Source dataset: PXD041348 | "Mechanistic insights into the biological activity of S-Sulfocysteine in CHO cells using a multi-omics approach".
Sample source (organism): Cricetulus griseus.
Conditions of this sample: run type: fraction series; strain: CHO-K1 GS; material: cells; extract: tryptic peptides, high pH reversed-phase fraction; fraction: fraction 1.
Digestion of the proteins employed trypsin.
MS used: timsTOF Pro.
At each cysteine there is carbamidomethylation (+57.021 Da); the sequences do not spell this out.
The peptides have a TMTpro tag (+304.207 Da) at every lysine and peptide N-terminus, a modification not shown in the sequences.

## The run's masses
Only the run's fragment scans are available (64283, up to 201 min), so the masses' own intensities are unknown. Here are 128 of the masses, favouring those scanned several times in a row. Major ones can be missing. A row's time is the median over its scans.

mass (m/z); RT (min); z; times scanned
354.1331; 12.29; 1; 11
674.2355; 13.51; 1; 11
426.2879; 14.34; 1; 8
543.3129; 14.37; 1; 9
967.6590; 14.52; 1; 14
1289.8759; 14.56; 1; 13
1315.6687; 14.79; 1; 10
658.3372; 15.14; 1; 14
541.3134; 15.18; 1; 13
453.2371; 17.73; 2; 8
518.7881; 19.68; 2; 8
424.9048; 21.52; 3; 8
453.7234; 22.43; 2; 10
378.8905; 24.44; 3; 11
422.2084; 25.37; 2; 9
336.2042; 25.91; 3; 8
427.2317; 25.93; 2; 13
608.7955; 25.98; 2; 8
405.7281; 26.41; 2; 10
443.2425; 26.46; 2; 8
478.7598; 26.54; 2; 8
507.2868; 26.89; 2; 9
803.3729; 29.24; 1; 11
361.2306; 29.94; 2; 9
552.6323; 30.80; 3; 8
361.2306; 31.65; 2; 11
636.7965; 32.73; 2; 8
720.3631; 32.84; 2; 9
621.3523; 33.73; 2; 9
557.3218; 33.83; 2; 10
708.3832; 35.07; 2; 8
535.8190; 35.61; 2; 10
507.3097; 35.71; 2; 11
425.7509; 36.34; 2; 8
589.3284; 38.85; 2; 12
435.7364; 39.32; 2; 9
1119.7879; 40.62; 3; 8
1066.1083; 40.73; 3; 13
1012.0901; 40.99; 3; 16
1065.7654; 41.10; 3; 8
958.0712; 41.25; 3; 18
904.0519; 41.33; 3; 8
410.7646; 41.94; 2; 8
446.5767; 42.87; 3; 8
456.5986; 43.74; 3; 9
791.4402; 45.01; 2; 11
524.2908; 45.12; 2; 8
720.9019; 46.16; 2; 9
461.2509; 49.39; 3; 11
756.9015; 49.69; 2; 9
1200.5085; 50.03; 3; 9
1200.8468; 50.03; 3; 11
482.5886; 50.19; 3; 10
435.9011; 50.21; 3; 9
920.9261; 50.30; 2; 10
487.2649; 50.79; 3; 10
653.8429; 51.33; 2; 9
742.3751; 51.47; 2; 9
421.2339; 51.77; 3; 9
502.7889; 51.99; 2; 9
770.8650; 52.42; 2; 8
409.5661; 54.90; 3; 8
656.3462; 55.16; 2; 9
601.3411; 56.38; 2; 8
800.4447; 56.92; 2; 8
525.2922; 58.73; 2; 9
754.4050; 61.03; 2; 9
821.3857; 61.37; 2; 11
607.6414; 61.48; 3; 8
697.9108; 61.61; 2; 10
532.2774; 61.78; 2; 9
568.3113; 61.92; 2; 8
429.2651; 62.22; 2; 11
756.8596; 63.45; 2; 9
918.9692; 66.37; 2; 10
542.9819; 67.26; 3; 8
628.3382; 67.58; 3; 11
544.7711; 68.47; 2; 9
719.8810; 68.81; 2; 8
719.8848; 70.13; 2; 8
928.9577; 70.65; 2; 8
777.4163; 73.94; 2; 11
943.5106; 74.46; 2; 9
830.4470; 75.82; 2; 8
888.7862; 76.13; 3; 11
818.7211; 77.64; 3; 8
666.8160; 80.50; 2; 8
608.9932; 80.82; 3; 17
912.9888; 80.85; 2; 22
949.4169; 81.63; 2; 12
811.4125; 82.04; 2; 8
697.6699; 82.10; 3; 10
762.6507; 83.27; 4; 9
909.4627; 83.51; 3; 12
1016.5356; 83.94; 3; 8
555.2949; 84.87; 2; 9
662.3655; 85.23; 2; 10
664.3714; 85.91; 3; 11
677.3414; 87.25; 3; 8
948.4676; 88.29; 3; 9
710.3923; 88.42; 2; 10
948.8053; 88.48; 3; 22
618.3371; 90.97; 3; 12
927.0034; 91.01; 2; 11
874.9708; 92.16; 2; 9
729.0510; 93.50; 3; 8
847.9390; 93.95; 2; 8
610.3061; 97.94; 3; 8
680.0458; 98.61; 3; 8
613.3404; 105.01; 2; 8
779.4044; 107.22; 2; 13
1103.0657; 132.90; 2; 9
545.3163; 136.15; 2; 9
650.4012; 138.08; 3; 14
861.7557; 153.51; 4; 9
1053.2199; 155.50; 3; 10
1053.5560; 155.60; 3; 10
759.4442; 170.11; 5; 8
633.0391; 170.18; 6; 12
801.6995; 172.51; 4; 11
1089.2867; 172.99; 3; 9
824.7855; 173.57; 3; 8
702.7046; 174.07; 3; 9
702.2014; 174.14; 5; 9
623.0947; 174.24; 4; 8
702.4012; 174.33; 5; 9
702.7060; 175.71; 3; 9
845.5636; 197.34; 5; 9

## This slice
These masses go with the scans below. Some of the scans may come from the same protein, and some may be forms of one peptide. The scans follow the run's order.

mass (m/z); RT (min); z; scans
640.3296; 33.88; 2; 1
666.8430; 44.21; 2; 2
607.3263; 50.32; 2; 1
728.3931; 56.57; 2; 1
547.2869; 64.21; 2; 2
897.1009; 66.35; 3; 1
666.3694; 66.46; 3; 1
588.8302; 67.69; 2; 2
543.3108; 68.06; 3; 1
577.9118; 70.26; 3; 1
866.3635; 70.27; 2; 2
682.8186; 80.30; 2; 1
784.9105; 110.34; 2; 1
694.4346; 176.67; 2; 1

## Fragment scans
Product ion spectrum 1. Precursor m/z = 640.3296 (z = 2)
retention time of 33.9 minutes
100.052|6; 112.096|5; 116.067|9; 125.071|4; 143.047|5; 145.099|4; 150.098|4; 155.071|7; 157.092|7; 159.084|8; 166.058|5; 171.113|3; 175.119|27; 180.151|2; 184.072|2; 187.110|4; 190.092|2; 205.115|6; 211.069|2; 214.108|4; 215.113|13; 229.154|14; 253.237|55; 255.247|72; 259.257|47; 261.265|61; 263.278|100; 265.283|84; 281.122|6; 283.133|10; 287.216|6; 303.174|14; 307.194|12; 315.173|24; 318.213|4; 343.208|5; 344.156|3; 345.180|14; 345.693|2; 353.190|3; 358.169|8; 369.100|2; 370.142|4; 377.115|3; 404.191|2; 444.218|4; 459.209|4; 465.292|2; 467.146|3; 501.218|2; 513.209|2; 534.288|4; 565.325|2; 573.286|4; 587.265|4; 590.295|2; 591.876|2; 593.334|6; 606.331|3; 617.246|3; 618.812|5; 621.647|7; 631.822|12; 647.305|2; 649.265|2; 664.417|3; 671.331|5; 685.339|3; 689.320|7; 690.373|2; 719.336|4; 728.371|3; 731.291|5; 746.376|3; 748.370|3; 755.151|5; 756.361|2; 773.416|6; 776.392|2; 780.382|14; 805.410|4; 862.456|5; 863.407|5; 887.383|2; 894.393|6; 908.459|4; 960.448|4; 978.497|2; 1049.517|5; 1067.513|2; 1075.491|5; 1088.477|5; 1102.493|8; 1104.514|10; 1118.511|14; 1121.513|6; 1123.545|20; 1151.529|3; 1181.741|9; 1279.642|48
Putative IDs:
* NDVGTADAGR - medium, 70%
From: Peroxidasin (Pxdn, G3HBI1), if the peptide is right
Fragment ions: 175.119 -> y1, 215.113 -> y2-NH3, 303.174 -> y3, 534.288 -> b2, 590.295 -> y6, 631.822 -> precursor-NH3(2+), 647.305 -> y7, 690.373 -> b4, 728.371 -> y8-H2O, 746.376 -> y8, 773.416 -> b5-H2O, 862.456 -> b6, 960.448 -> b7-NH3

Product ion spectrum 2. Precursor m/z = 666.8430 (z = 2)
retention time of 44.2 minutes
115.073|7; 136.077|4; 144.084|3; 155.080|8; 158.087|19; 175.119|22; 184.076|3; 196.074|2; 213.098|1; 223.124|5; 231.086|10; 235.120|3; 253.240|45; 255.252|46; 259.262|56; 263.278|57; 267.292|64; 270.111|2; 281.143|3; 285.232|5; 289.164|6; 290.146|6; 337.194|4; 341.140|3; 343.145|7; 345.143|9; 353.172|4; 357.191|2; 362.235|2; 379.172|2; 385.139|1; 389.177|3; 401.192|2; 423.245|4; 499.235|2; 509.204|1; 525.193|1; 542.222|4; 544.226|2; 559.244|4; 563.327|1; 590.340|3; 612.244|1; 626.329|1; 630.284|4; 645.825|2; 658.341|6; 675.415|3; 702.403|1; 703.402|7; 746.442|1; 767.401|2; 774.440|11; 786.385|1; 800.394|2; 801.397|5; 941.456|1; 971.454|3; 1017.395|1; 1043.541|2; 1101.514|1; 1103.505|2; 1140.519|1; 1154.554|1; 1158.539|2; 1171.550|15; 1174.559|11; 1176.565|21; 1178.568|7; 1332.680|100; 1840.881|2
Putative IDs:
* GGNGLAPGDDR - fairly high, 90%
From: Polypeptide N-acetylgalactosaminyltransferase (Galnt7, A0A8C2LPC3)
Fragment ions: 175.119 -> y1, 290.146 -> y2, 362.235 -> b1, 542.222 -> y5-NH3, 559.244 -> y5, 630.284 -> y6, 675.415 -> a5, 703.402 -> b5, 746.442 -> a6, 774.440 -> b6, 800.394 -> y8, 971.454 -> y10, 1043.541 -> b9, 1332.680 -> precursor

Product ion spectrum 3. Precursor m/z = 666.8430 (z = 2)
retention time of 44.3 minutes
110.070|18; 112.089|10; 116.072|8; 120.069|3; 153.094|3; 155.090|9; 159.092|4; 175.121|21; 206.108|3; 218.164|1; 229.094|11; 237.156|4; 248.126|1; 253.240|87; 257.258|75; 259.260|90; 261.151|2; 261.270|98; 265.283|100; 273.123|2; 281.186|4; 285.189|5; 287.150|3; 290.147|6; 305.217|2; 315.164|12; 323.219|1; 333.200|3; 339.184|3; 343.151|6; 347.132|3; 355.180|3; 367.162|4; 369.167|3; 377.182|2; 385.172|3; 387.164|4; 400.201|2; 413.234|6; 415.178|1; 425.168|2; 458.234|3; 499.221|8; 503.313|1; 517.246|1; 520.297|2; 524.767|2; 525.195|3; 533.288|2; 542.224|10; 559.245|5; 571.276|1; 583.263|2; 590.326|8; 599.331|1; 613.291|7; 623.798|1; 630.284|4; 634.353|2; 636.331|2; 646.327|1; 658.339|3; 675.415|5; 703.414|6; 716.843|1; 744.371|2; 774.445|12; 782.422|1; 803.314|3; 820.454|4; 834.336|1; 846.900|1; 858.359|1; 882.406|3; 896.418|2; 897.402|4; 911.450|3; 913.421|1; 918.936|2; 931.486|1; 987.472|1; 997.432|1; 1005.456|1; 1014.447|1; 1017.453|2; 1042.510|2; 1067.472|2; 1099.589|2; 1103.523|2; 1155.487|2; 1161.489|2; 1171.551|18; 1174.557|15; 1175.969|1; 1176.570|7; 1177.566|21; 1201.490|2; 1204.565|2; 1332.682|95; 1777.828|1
Same precursor as scan 2 and at about the same time. Shared peaks include that scan's b5, b6, y1, y2, y5 and y6.
Putative IDs:
* GGNGLAPGDDR - fairly high, 90%
From: Polypeptide N-acetylgalactosaminyltransferase (Galnt7, A0A8C2LPC3)
Fragment ions: 112.089 -> R-NH3 immonium, 175.121 -> y1, 273.123 -> y2-NH3, 290.147 -> y2, 305.217 -> cleaved tag, 387.164 -> y3-H2O, 542.224 -> y5-NH3, 559.245 -> y5, 590.326 -> b4, 630.284 -> y6, 658.339 -> precursor-NH3(2+), 675.415 -> a5, 703.414 -> b5, 774.445 -> b6, 896.418 -> y9-H2O, 897.402 -> y9-NH3, 1332.682 -> precursor

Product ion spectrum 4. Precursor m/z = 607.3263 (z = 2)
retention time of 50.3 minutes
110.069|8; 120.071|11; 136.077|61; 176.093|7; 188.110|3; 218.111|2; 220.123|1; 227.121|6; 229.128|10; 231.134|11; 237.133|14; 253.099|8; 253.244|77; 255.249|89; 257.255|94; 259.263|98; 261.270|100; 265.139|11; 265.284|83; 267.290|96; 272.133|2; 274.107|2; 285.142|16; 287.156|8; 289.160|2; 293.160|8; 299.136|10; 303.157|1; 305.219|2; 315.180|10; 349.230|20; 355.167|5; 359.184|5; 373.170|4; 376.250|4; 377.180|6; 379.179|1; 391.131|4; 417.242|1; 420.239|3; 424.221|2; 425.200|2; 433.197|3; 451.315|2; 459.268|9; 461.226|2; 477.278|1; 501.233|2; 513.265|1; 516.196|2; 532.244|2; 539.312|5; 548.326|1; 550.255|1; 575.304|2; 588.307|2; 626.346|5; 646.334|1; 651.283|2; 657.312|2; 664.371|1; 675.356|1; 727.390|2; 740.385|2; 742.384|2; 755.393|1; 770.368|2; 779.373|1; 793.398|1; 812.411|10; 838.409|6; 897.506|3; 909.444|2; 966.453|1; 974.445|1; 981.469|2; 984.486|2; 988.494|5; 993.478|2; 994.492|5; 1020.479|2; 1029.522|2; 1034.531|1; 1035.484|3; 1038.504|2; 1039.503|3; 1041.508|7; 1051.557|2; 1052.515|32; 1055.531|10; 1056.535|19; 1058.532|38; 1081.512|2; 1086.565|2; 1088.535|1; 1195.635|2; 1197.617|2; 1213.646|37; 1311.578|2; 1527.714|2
Putative IDs:
* AYSEGINR - fairly high, 90%
From: Citrate synthase (Cs, A0A9J7F5P3)
Fragment ions: 136.077 -> Y immonium, 272.133 -> y2-NH3, 289.160 -> y2, 376.250 -> b1, 459.268 -> y4, 539.312 -> b2, 588.307 -> y5, 626.346 -> b3, 727.390 -> a4, 755.393 -> b4, 812.411 -> b5, 838.409 -> y7, 1213.646 -> precursor

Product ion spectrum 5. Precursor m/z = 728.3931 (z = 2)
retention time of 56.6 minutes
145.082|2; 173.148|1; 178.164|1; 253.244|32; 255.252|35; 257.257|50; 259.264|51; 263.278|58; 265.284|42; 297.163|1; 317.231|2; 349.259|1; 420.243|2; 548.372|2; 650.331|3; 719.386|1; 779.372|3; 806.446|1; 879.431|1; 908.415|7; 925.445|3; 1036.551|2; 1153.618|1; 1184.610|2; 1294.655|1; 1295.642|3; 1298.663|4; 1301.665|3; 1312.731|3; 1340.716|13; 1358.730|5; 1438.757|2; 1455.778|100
Putative IDs:
* DTEEEKP - fairly high, 90%
From: Peroxidasin (Pxdn, G3HBI1)
Fragment ions: 420.243 -> b1, 548.372 -> y2, 650.331 -> b3, 719.386 -> precursor-H2O(2+), 779.372 -> b4, 908.415 -> b5, 1036.551 -> y6, 1340.716 -> b6, 1455.778 -> precursor

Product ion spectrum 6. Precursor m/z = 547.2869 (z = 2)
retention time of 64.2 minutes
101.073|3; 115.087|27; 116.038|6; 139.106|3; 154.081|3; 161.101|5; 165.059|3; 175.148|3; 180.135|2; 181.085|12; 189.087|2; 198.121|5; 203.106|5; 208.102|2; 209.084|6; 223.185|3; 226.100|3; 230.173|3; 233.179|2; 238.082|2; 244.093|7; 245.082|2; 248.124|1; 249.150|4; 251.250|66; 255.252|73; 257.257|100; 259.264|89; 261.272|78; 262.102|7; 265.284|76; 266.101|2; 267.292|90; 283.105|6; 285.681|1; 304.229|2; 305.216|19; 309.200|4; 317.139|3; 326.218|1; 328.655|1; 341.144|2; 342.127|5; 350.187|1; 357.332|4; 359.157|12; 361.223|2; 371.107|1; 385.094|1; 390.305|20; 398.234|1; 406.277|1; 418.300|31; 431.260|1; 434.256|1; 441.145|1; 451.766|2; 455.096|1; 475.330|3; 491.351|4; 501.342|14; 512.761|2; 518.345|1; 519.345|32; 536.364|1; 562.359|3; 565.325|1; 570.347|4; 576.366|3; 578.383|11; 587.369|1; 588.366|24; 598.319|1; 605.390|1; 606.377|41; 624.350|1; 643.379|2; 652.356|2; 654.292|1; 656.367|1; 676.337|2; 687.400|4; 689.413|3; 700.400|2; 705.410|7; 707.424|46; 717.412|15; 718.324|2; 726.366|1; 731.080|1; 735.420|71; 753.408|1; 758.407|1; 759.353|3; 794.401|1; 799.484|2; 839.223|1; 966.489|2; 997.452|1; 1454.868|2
Putative IDs:
* ITSEPQD - fairly high, 95%
From: Peroxidasin (Pxdn, G3HBI1)
Fragment ions: 244.093 -> y2-H2O, 262.102 -> y2, 305.216 -> cleaved tag, 341.144 -> y3-H2O, 342.127 -> y3-NH3, 359.157 -> y3, 390.305 -> a1, 418.300 -> b1, 491.351 -> a2, 501.342 -> b2-H2O, 519.345 -> b2, 578.383 -> a3, 588.366 -> b3-H2O, 606.377 -> b3, 707.424 -> a4, 717.412 -> b4-H2O, 735.420 -> b4

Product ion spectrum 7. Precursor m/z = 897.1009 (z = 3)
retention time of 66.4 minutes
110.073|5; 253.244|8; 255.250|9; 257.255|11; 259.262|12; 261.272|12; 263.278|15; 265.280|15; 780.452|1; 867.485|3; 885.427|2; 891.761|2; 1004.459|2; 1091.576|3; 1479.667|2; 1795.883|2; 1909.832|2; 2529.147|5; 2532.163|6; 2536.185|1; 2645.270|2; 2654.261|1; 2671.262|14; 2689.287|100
Putative IDs:
* LSTTECVDDSGESHSNNTK - low, 60%
From: Peroxidasin (Pxdn, G3HBI1), if the peptide is right
Fragment ions: 110.073 -> H immonium, 780.452 -> y4, 867.485 -> y5, 1091.576 -> y7, 1909.832 -> b15, 2689.287 -> precursor

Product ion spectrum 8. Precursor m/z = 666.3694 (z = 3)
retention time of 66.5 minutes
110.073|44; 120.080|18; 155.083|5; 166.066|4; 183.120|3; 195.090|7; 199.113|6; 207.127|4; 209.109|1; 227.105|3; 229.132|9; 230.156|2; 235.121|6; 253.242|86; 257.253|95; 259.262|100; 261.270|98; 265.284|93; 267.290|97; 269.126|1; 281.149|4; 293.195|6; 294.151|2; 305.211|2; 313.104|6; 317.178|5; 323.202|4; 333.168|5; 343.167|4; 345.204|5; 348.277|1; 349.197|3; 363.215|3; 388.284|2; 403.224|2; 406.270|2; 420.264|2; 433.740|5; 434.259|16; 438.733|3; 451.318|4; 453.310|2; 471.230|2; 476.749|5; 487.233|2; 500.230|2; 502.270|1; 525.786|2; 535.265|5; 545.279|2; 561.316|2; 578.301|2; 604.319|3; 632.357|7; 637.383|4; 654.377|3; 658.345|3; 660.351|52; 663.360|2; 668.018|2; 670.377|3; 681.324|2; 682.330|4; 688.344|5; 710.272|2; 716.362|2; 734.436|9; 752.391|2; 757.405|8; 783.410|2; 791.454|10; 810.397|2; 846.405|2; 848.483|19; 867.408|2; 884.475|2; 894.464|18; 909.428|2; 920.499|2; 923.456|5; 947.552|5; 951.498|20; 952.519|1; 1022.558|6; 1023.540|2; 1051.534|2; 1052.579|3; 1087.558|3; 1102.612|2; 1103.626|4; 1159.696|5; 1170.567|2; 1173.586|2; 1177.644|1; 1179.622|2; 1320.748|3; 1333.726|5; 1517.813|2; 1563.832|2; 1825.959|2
Putative IDs:
* EPEPHGVVGGPGEK - high, 99%
From: Polypeptide N-acetylgalactosaminyltransferase (Galnt7, A0A8C2LPC3)
Fragment ions: 110.073 -> H immonium, 269.126 -> GGPG internal, 406.270 -> a1, 434.259 -> b1, 438.733 -> b5-H2O(2+), 451.318 -> y1, 525.786 -> b7(2+), 632.357 -> a3, 637.383 -> y3, 660.351 -> b3, 734.436 -> y4, 757.405 -> b4, 791.454 -> y5, 848.483 -> y6, 894.464 -> b5, 947.552 -> y7, 951.498 -> b6, 1103.626 -> y9, 1320.748 -> y11-NH3, 1563.832 -> y13

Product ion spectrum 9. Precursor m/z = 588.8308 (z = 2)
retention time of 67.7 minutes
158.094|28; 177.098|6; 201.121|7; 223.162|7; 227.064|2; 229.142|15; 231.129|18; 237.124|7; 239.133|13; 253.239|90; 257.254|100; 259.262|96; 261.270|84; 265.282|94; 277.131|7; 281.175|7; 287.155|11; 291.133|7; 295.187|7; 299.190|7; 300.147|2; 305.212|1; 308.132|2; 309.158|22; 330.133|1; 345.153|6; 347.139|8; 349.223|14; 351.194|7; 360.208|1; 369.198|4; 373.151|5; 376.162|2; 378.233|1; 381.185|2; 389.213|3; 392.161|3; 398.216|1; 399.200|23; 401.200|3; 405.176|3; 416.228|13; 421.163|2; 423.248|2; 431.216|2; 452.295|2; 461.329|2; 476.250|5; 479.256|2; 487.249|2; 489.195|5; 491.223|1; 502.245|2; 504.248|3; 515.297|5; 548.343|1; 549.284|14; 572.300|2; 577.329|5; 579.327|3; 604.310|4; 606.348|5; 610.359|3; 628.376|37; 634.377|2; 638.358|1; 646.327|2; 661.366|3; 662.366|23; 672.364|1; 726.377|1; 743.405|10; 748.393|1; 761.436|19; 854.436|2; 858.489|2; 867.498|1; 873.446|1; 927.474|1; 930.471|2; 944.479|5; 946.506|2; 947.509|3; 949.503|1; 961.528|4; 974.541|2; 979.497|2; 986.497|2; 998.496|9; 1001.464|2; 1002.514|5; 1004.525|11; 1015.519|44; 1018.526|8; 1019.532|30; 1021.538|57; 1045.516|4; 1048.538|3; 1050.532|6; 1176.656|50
Putative IDs:
* EDLVPGSR - high, 98%
From: Peroxidasin (Pxdn, G3HBI1)
Fragment ions: 158.094 -> y1-NH3, 305.212 -> cleaved tag, 398.216 -> y4-H2O, 399.200 -> y4-NH3, 416.228 -> y4, 515.297 -> y5, 549.284 -> b2, 628.376 -> y6, 634.377 -> a3, 662.366 -> b3, 726.377 -> y7-NH3, 743.405 -> y7, 761.436 -> b4, 858.489 -> b5, 1176.656 -> precursor

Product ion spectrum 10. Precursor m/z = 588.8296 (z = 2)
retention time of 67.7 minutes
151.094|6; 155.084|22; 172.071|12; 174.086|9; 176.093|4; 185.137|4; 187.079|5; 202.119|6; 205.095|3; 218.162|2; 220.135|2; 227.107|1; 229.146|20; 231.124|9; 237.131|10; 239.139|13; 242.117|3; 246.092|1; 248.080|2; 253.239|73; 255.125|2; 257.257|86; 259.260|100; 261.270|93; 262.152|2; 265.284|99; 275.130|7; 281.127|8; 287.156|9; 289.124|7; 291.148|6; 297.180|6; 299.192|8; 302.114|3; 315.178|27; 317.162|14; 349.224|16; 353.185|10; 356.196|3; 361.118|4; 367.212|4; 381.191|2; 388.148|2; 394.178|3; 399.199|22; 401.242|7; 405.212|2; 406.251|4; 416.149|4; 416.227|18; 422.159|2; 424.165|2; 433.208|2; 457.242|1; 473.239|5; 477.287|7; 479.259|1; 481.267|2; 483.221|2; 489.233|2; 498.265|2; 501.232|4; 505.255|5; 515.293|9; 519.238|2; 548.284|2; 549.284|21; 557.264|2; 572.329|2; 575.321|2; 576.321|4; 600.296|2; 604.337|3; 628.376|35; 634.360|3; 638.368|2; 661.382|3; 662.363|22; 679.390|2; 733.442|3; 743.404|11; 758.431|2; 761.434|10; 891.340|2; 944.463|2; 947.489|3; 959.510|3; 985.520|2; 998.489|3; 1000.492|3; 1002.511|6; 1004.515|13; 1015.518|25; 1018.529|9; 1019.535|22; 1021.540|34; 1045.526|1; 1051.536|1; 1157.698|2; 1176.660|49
The same precursor as scan 9 and at about the same time. Shared peaks include scan 9's b2, b3, b4, y4, y5, y6 and y7.
Putative IDs:
* EDLVPGSR - medium, 65%
From: Peroxidasin (Pxdn, G3HBI1), if the peptide is right
Fragment ions: 262.152 -> y2, 399.199 -> y4-NH3, 416.227 -> y4, 498.265 -> y5-NH3, 515.293 -> y5, 549.284 -> b2, 628.376 -> y6, 662.363 -> b3, 733.442 -> a4, 743.404 -> y7, 761.434 -> b4, 1176.660 -> precursor

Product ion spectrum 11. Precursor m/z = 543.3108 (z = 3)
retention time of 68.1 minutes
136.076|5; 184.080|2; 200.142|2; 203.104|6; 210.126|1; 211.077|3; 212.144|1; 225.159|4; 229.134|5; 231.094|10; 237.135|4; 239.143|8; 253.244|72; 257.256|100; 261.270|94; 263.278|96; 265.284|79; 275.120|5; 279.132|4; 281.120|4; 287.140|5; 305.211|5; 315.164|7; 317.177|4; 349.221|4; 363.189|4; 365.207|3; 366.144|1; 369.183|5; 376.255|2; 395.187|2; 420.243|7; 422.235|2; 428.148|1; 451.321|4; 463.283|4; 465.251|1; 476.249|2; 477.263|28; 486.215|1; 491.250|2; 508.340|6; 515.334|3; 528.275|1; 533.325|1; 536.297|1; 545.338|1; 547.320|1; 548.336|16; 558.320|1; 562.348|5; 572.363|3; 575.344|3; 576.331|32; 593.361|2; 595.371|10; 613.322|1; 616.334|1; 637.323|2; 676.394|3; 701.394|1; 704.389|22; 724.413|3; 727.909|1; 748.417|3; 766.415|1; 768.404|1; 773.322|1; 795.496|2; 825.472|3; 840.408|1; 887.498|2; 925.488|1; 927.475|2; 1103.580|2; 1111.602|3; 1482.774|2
Putative IDs:
* DGVQVTESGK - high, 99%
From: Peroxidasin (Pxdn, G3HBI1)
Fragment ions: 420.243 -> b1, 451.321 -> y1, 477.263 -> b2, 508.340 -> y2, 548.336 -> a3, 558.320 -> b3-H2O, 576.331 -> b3, 595.371 -> y3, 676.394 -> a4, 704.389 -> b4, 724.413 -> y4, 825.472 -> y5

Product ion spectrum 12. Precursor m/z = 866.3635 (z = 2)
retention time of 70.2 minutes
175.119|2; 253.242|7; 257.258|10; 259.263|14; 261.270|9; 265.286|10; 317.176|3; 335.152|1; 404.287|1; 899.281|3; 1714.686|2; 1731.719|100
Putative IDs:
* VWQDCCEDCR - fairly high, 90%
From: Peroxidasin (Pxdn, G3HBI1)
Fragment ions: 175.119 -> y1, 335.152 -> y2, 404.287 -> b1, 899.281 -> y6, 1731.719 -> precursor

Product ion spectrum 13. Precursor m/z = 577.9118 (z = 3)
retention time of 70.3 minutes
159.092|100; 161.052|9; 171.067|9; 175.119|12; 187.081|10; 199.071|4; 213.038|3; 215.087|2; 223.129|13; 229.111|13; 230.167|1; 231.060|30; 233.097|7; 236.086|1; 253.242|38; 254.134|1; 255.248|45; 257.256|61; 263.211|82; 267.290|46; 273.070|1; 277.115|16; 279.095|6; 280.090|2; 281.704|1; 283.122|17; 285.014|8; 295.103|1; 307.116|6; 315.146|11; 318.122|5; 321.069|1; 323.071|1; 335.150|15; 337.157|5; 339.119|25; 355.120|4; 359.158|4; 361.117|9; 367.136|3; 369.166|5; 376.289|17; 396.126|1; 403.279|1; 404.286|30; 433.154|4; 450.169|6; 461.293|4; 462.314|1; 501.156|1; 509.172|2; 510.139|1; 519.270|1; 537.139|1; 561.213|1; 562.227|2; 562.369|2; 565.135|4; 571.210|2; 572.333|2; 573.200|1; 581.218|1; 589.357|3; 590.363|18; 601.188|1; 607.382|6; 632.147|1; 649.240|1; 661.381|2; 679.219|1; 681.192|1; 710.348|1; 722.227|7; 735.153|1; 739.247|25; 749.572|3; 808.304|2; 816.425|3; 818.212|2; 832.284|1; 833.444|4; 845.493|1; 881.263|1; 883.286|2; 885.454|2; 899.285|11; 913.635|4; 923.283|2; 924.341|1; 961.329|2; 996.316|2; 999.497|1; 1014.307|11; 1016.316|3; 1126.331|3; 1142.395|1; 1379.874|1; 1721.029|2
The same neutral mass as scan 12, at another charge and at about the same time. Shared peaks include scan 12's b1, y1, y2 and y6.
Putative IDs:
* VWQDCCEDCR - high, 99%
From: Peroxidasin (Pxdn, G3HBI1)
Fragment ions: 159.092 -> W immonium, 175.119 -> y1, 318.122 -> y2-NH3, 335.150 -> y2, 361.117 -> y5-H2O(2+), 376.289 -> a1, 404.286 -> b1, 433.154 -> y3-NH3, 450.169 -> y3, 561.213 -> y4-H2O, 562.369 -> a2, 565.135 -> DCCE internal, 590.363 -> b2, 722.227 -> y5-NH3, 739.247 -> y5, 816.425 -> b4-NH3, 833.444 -> b4, 881.263 -> y6-H2O, 899.285 -> y6, 996.316 -> y7-H2O, 1014.307 -> y7

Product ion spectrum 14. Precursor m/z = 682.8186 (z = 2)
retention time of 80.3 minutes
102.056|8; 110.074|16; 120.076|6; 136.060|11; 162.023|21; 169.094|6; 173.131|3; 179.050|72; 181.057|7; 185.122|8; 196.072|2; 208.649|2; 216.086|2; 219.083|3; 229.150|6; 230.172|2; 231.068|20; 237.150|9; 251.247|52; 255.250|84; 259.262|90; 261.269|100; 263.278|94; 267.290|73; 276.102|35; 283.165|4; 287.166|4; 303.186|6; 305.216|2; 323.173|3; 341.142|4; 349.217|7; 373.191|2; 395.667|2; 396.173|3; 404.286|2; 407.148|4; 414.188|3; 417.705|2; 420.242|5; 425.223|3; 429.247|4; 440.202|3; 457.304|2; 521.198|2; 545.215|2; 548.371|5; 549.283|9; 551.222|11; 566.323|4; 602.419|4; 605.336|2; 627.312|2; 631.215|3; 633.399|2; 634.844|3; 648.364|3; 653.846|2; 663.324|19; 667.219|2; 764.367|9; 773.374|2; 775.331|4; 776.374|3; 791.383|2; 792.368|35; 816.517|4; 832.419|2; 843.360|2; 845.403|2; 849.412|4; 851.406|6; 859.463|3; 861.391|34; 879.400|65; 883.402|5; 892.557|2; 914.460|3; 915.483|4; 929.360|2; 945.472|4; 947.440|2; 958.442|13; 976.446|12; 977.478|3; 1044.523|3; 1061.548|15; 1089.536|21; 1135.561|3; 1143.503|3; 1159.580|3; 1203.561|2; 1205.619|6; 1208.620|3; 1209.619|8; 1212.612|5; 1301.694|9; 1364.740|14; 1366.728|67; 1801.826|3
Putative IDs:
* DENESPIPC - high, 99%
From: Peroxidasin (Pxdn, G3HBI1)
Fragment ions: 102.056 -> E immonium, 179.050 -> y1, 276.102 -> y2, 305.216 -> cleaved tag, 420.242 -> b1, 549.283 -> b2, 663.324 -> b3, 775.331 -> b4-NH3, 792.368 -> b4, 851.406 -> a5, 861.391 -> b5-H2O, 879.400 -> b5, 958.442 -> b6-H2O, 976.446 -> b6, 1061.548 -> a7, 1089.536 -> b7

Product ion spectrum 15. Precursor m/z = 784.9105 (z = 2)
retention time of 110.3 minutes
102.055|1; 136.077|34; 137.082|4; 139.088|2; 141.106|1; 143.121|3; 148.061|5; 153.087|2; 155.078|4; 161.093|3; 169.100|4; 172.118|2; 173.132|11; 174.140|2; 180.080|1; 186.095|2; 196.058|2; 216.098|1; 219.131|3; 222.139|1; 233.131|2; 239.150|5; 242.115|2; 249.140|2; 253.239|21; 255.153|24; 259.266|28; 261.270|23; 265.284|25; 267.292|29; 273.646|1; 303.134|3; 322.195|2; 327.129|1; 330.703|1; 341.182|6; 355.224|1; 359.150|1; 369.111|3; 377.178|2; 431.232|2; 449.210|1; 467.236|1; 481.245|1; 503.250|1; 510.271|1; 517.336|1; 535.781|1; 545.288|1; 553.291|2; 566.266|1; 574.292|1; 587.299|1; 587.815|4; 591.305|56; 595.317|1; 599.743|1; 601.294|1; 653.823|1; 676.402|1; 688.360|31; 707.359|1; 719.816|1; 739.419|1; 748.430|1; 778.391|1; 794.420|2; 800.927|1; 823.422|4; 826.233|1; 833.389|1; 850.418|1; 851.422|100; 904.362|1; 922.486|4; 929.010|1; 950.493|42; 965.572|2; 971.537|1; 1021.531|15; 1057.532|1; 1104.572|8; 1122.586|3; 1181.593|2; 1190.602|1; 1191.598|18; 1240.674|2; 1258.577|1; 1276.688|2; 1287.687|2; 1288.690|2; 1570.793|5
Putative IDs:
* NGDPYVATSIVE - high, 99%
From: Peroxidasin (Pxdn, G3HBI1)
Fragment ions: 102.055 -> E immonium, 136.077 -> Y immonium, 137.082 -> Y immonium 13C, 148.061 -> y1, 431.232 -> PYVA internal, 591.305 -> b3, 688.360 -> b4, 851.422 -> b5, 950.493 -> b6, 1021.531 -> b7, 1104.572 -> b8-H2O, 1122.586 -> b8, 1191.598 -> b9-H2O

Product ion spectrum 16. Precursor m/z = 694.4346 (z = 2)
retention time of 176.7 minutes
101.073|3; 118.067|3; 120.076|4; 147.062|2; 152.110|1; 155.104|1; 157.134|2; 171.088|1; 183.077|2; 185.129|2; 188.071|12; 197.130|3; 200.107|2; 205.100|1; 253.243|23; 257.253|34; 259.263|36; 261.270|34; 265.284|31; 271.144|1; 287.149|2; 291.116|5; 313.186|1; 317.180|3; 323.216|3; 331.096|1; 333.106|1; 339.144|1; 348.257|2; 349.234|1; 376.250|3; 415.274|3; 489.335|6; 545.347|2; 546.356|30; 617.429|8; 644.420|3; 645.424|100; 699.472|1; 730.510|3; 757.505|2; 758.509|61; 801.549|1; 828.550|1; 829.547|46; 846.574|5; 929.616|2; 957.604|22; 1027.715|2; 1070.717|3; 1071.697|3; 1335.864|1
Putative IDs:
* ALGVLAQLIW - high, 99%
From: Citrate synthase (Cs, A0A9J7F5P3)
Fragment ions: 157.134 -> LA-CO internal, 185.129 -> LA internal, 205.100 -> y1, 313.186 -> LAQ internal, 348.257 -> a1, 376.250 -> b1, 489.335 -> b2, 546.356 -> b3, 617.429 -> a4, 645.424 -> b4, 730.510 -> a5, 758.509 -> b5, 801.549 -> a6, 829.547 -> b6, 957.604 -> b7

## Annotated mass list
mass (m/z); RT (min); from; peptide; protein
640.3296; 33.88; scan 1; NDVGTADAGR (uncertain); Pxdn, if the peptide is right
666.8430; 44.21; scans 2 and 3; GGNGLAPGDDR; Galnt7
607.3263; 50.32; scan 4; AYSEGINR; Citrate synthase (A0A9J7F5P3)
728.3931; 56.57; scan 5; DTEEEKP; Pxdn
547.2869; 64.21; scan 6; ITSEPQD; Pxdn
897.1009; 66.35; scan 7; LSTTECVDDSGESHSNNTK (uncertain); Pxdn, if the peptide is right
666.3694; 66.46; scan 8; EPEPHGVVGGPGEK; Galnt7
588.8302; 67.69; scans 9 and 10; EDLVPGSR; Pxdn
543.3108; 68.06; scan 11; DGVQVTESGK; Pxdn
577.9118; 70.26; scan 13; VWQDCCEDCR; Pxdn
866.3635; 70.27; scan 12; VWQDCCEDCR; Pxdn
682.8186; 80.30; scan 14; DENESPIPC; Pxdn
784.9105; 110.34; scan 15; NGDPYVATSIVE; Pxdn
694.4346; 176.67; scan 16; ALGVLAQLIW; Citrate synthase (A0A9J7F5P3)

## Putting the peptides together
- Scans 2, 3 and 8: 2 peptides of Polypeptide N-acetylgalactosaminyltransferase (Galnt7, A0A8C2LPC3). These scans cover residues 55-65 and 139-152 of its 657 residues.
- Scans 4 and 16: 2 peptides of Citrate synthase (Cs, A0A9J7F5P3). These scans cover residues 184-191 and 429-438 of its 466 residues.
- Scans 5, 6, 9, 11, 12, 13, 14 and 15: 7 peptides of Peroxidasin (Pxdn, G3HBI1). These scans cover residues 245-251, 558-567, 616-627, 959-967, 1217-1224, 1308-1317 and 1469-1475 of its 1475 residues. Scans 1, 7 and 10 may belong here too.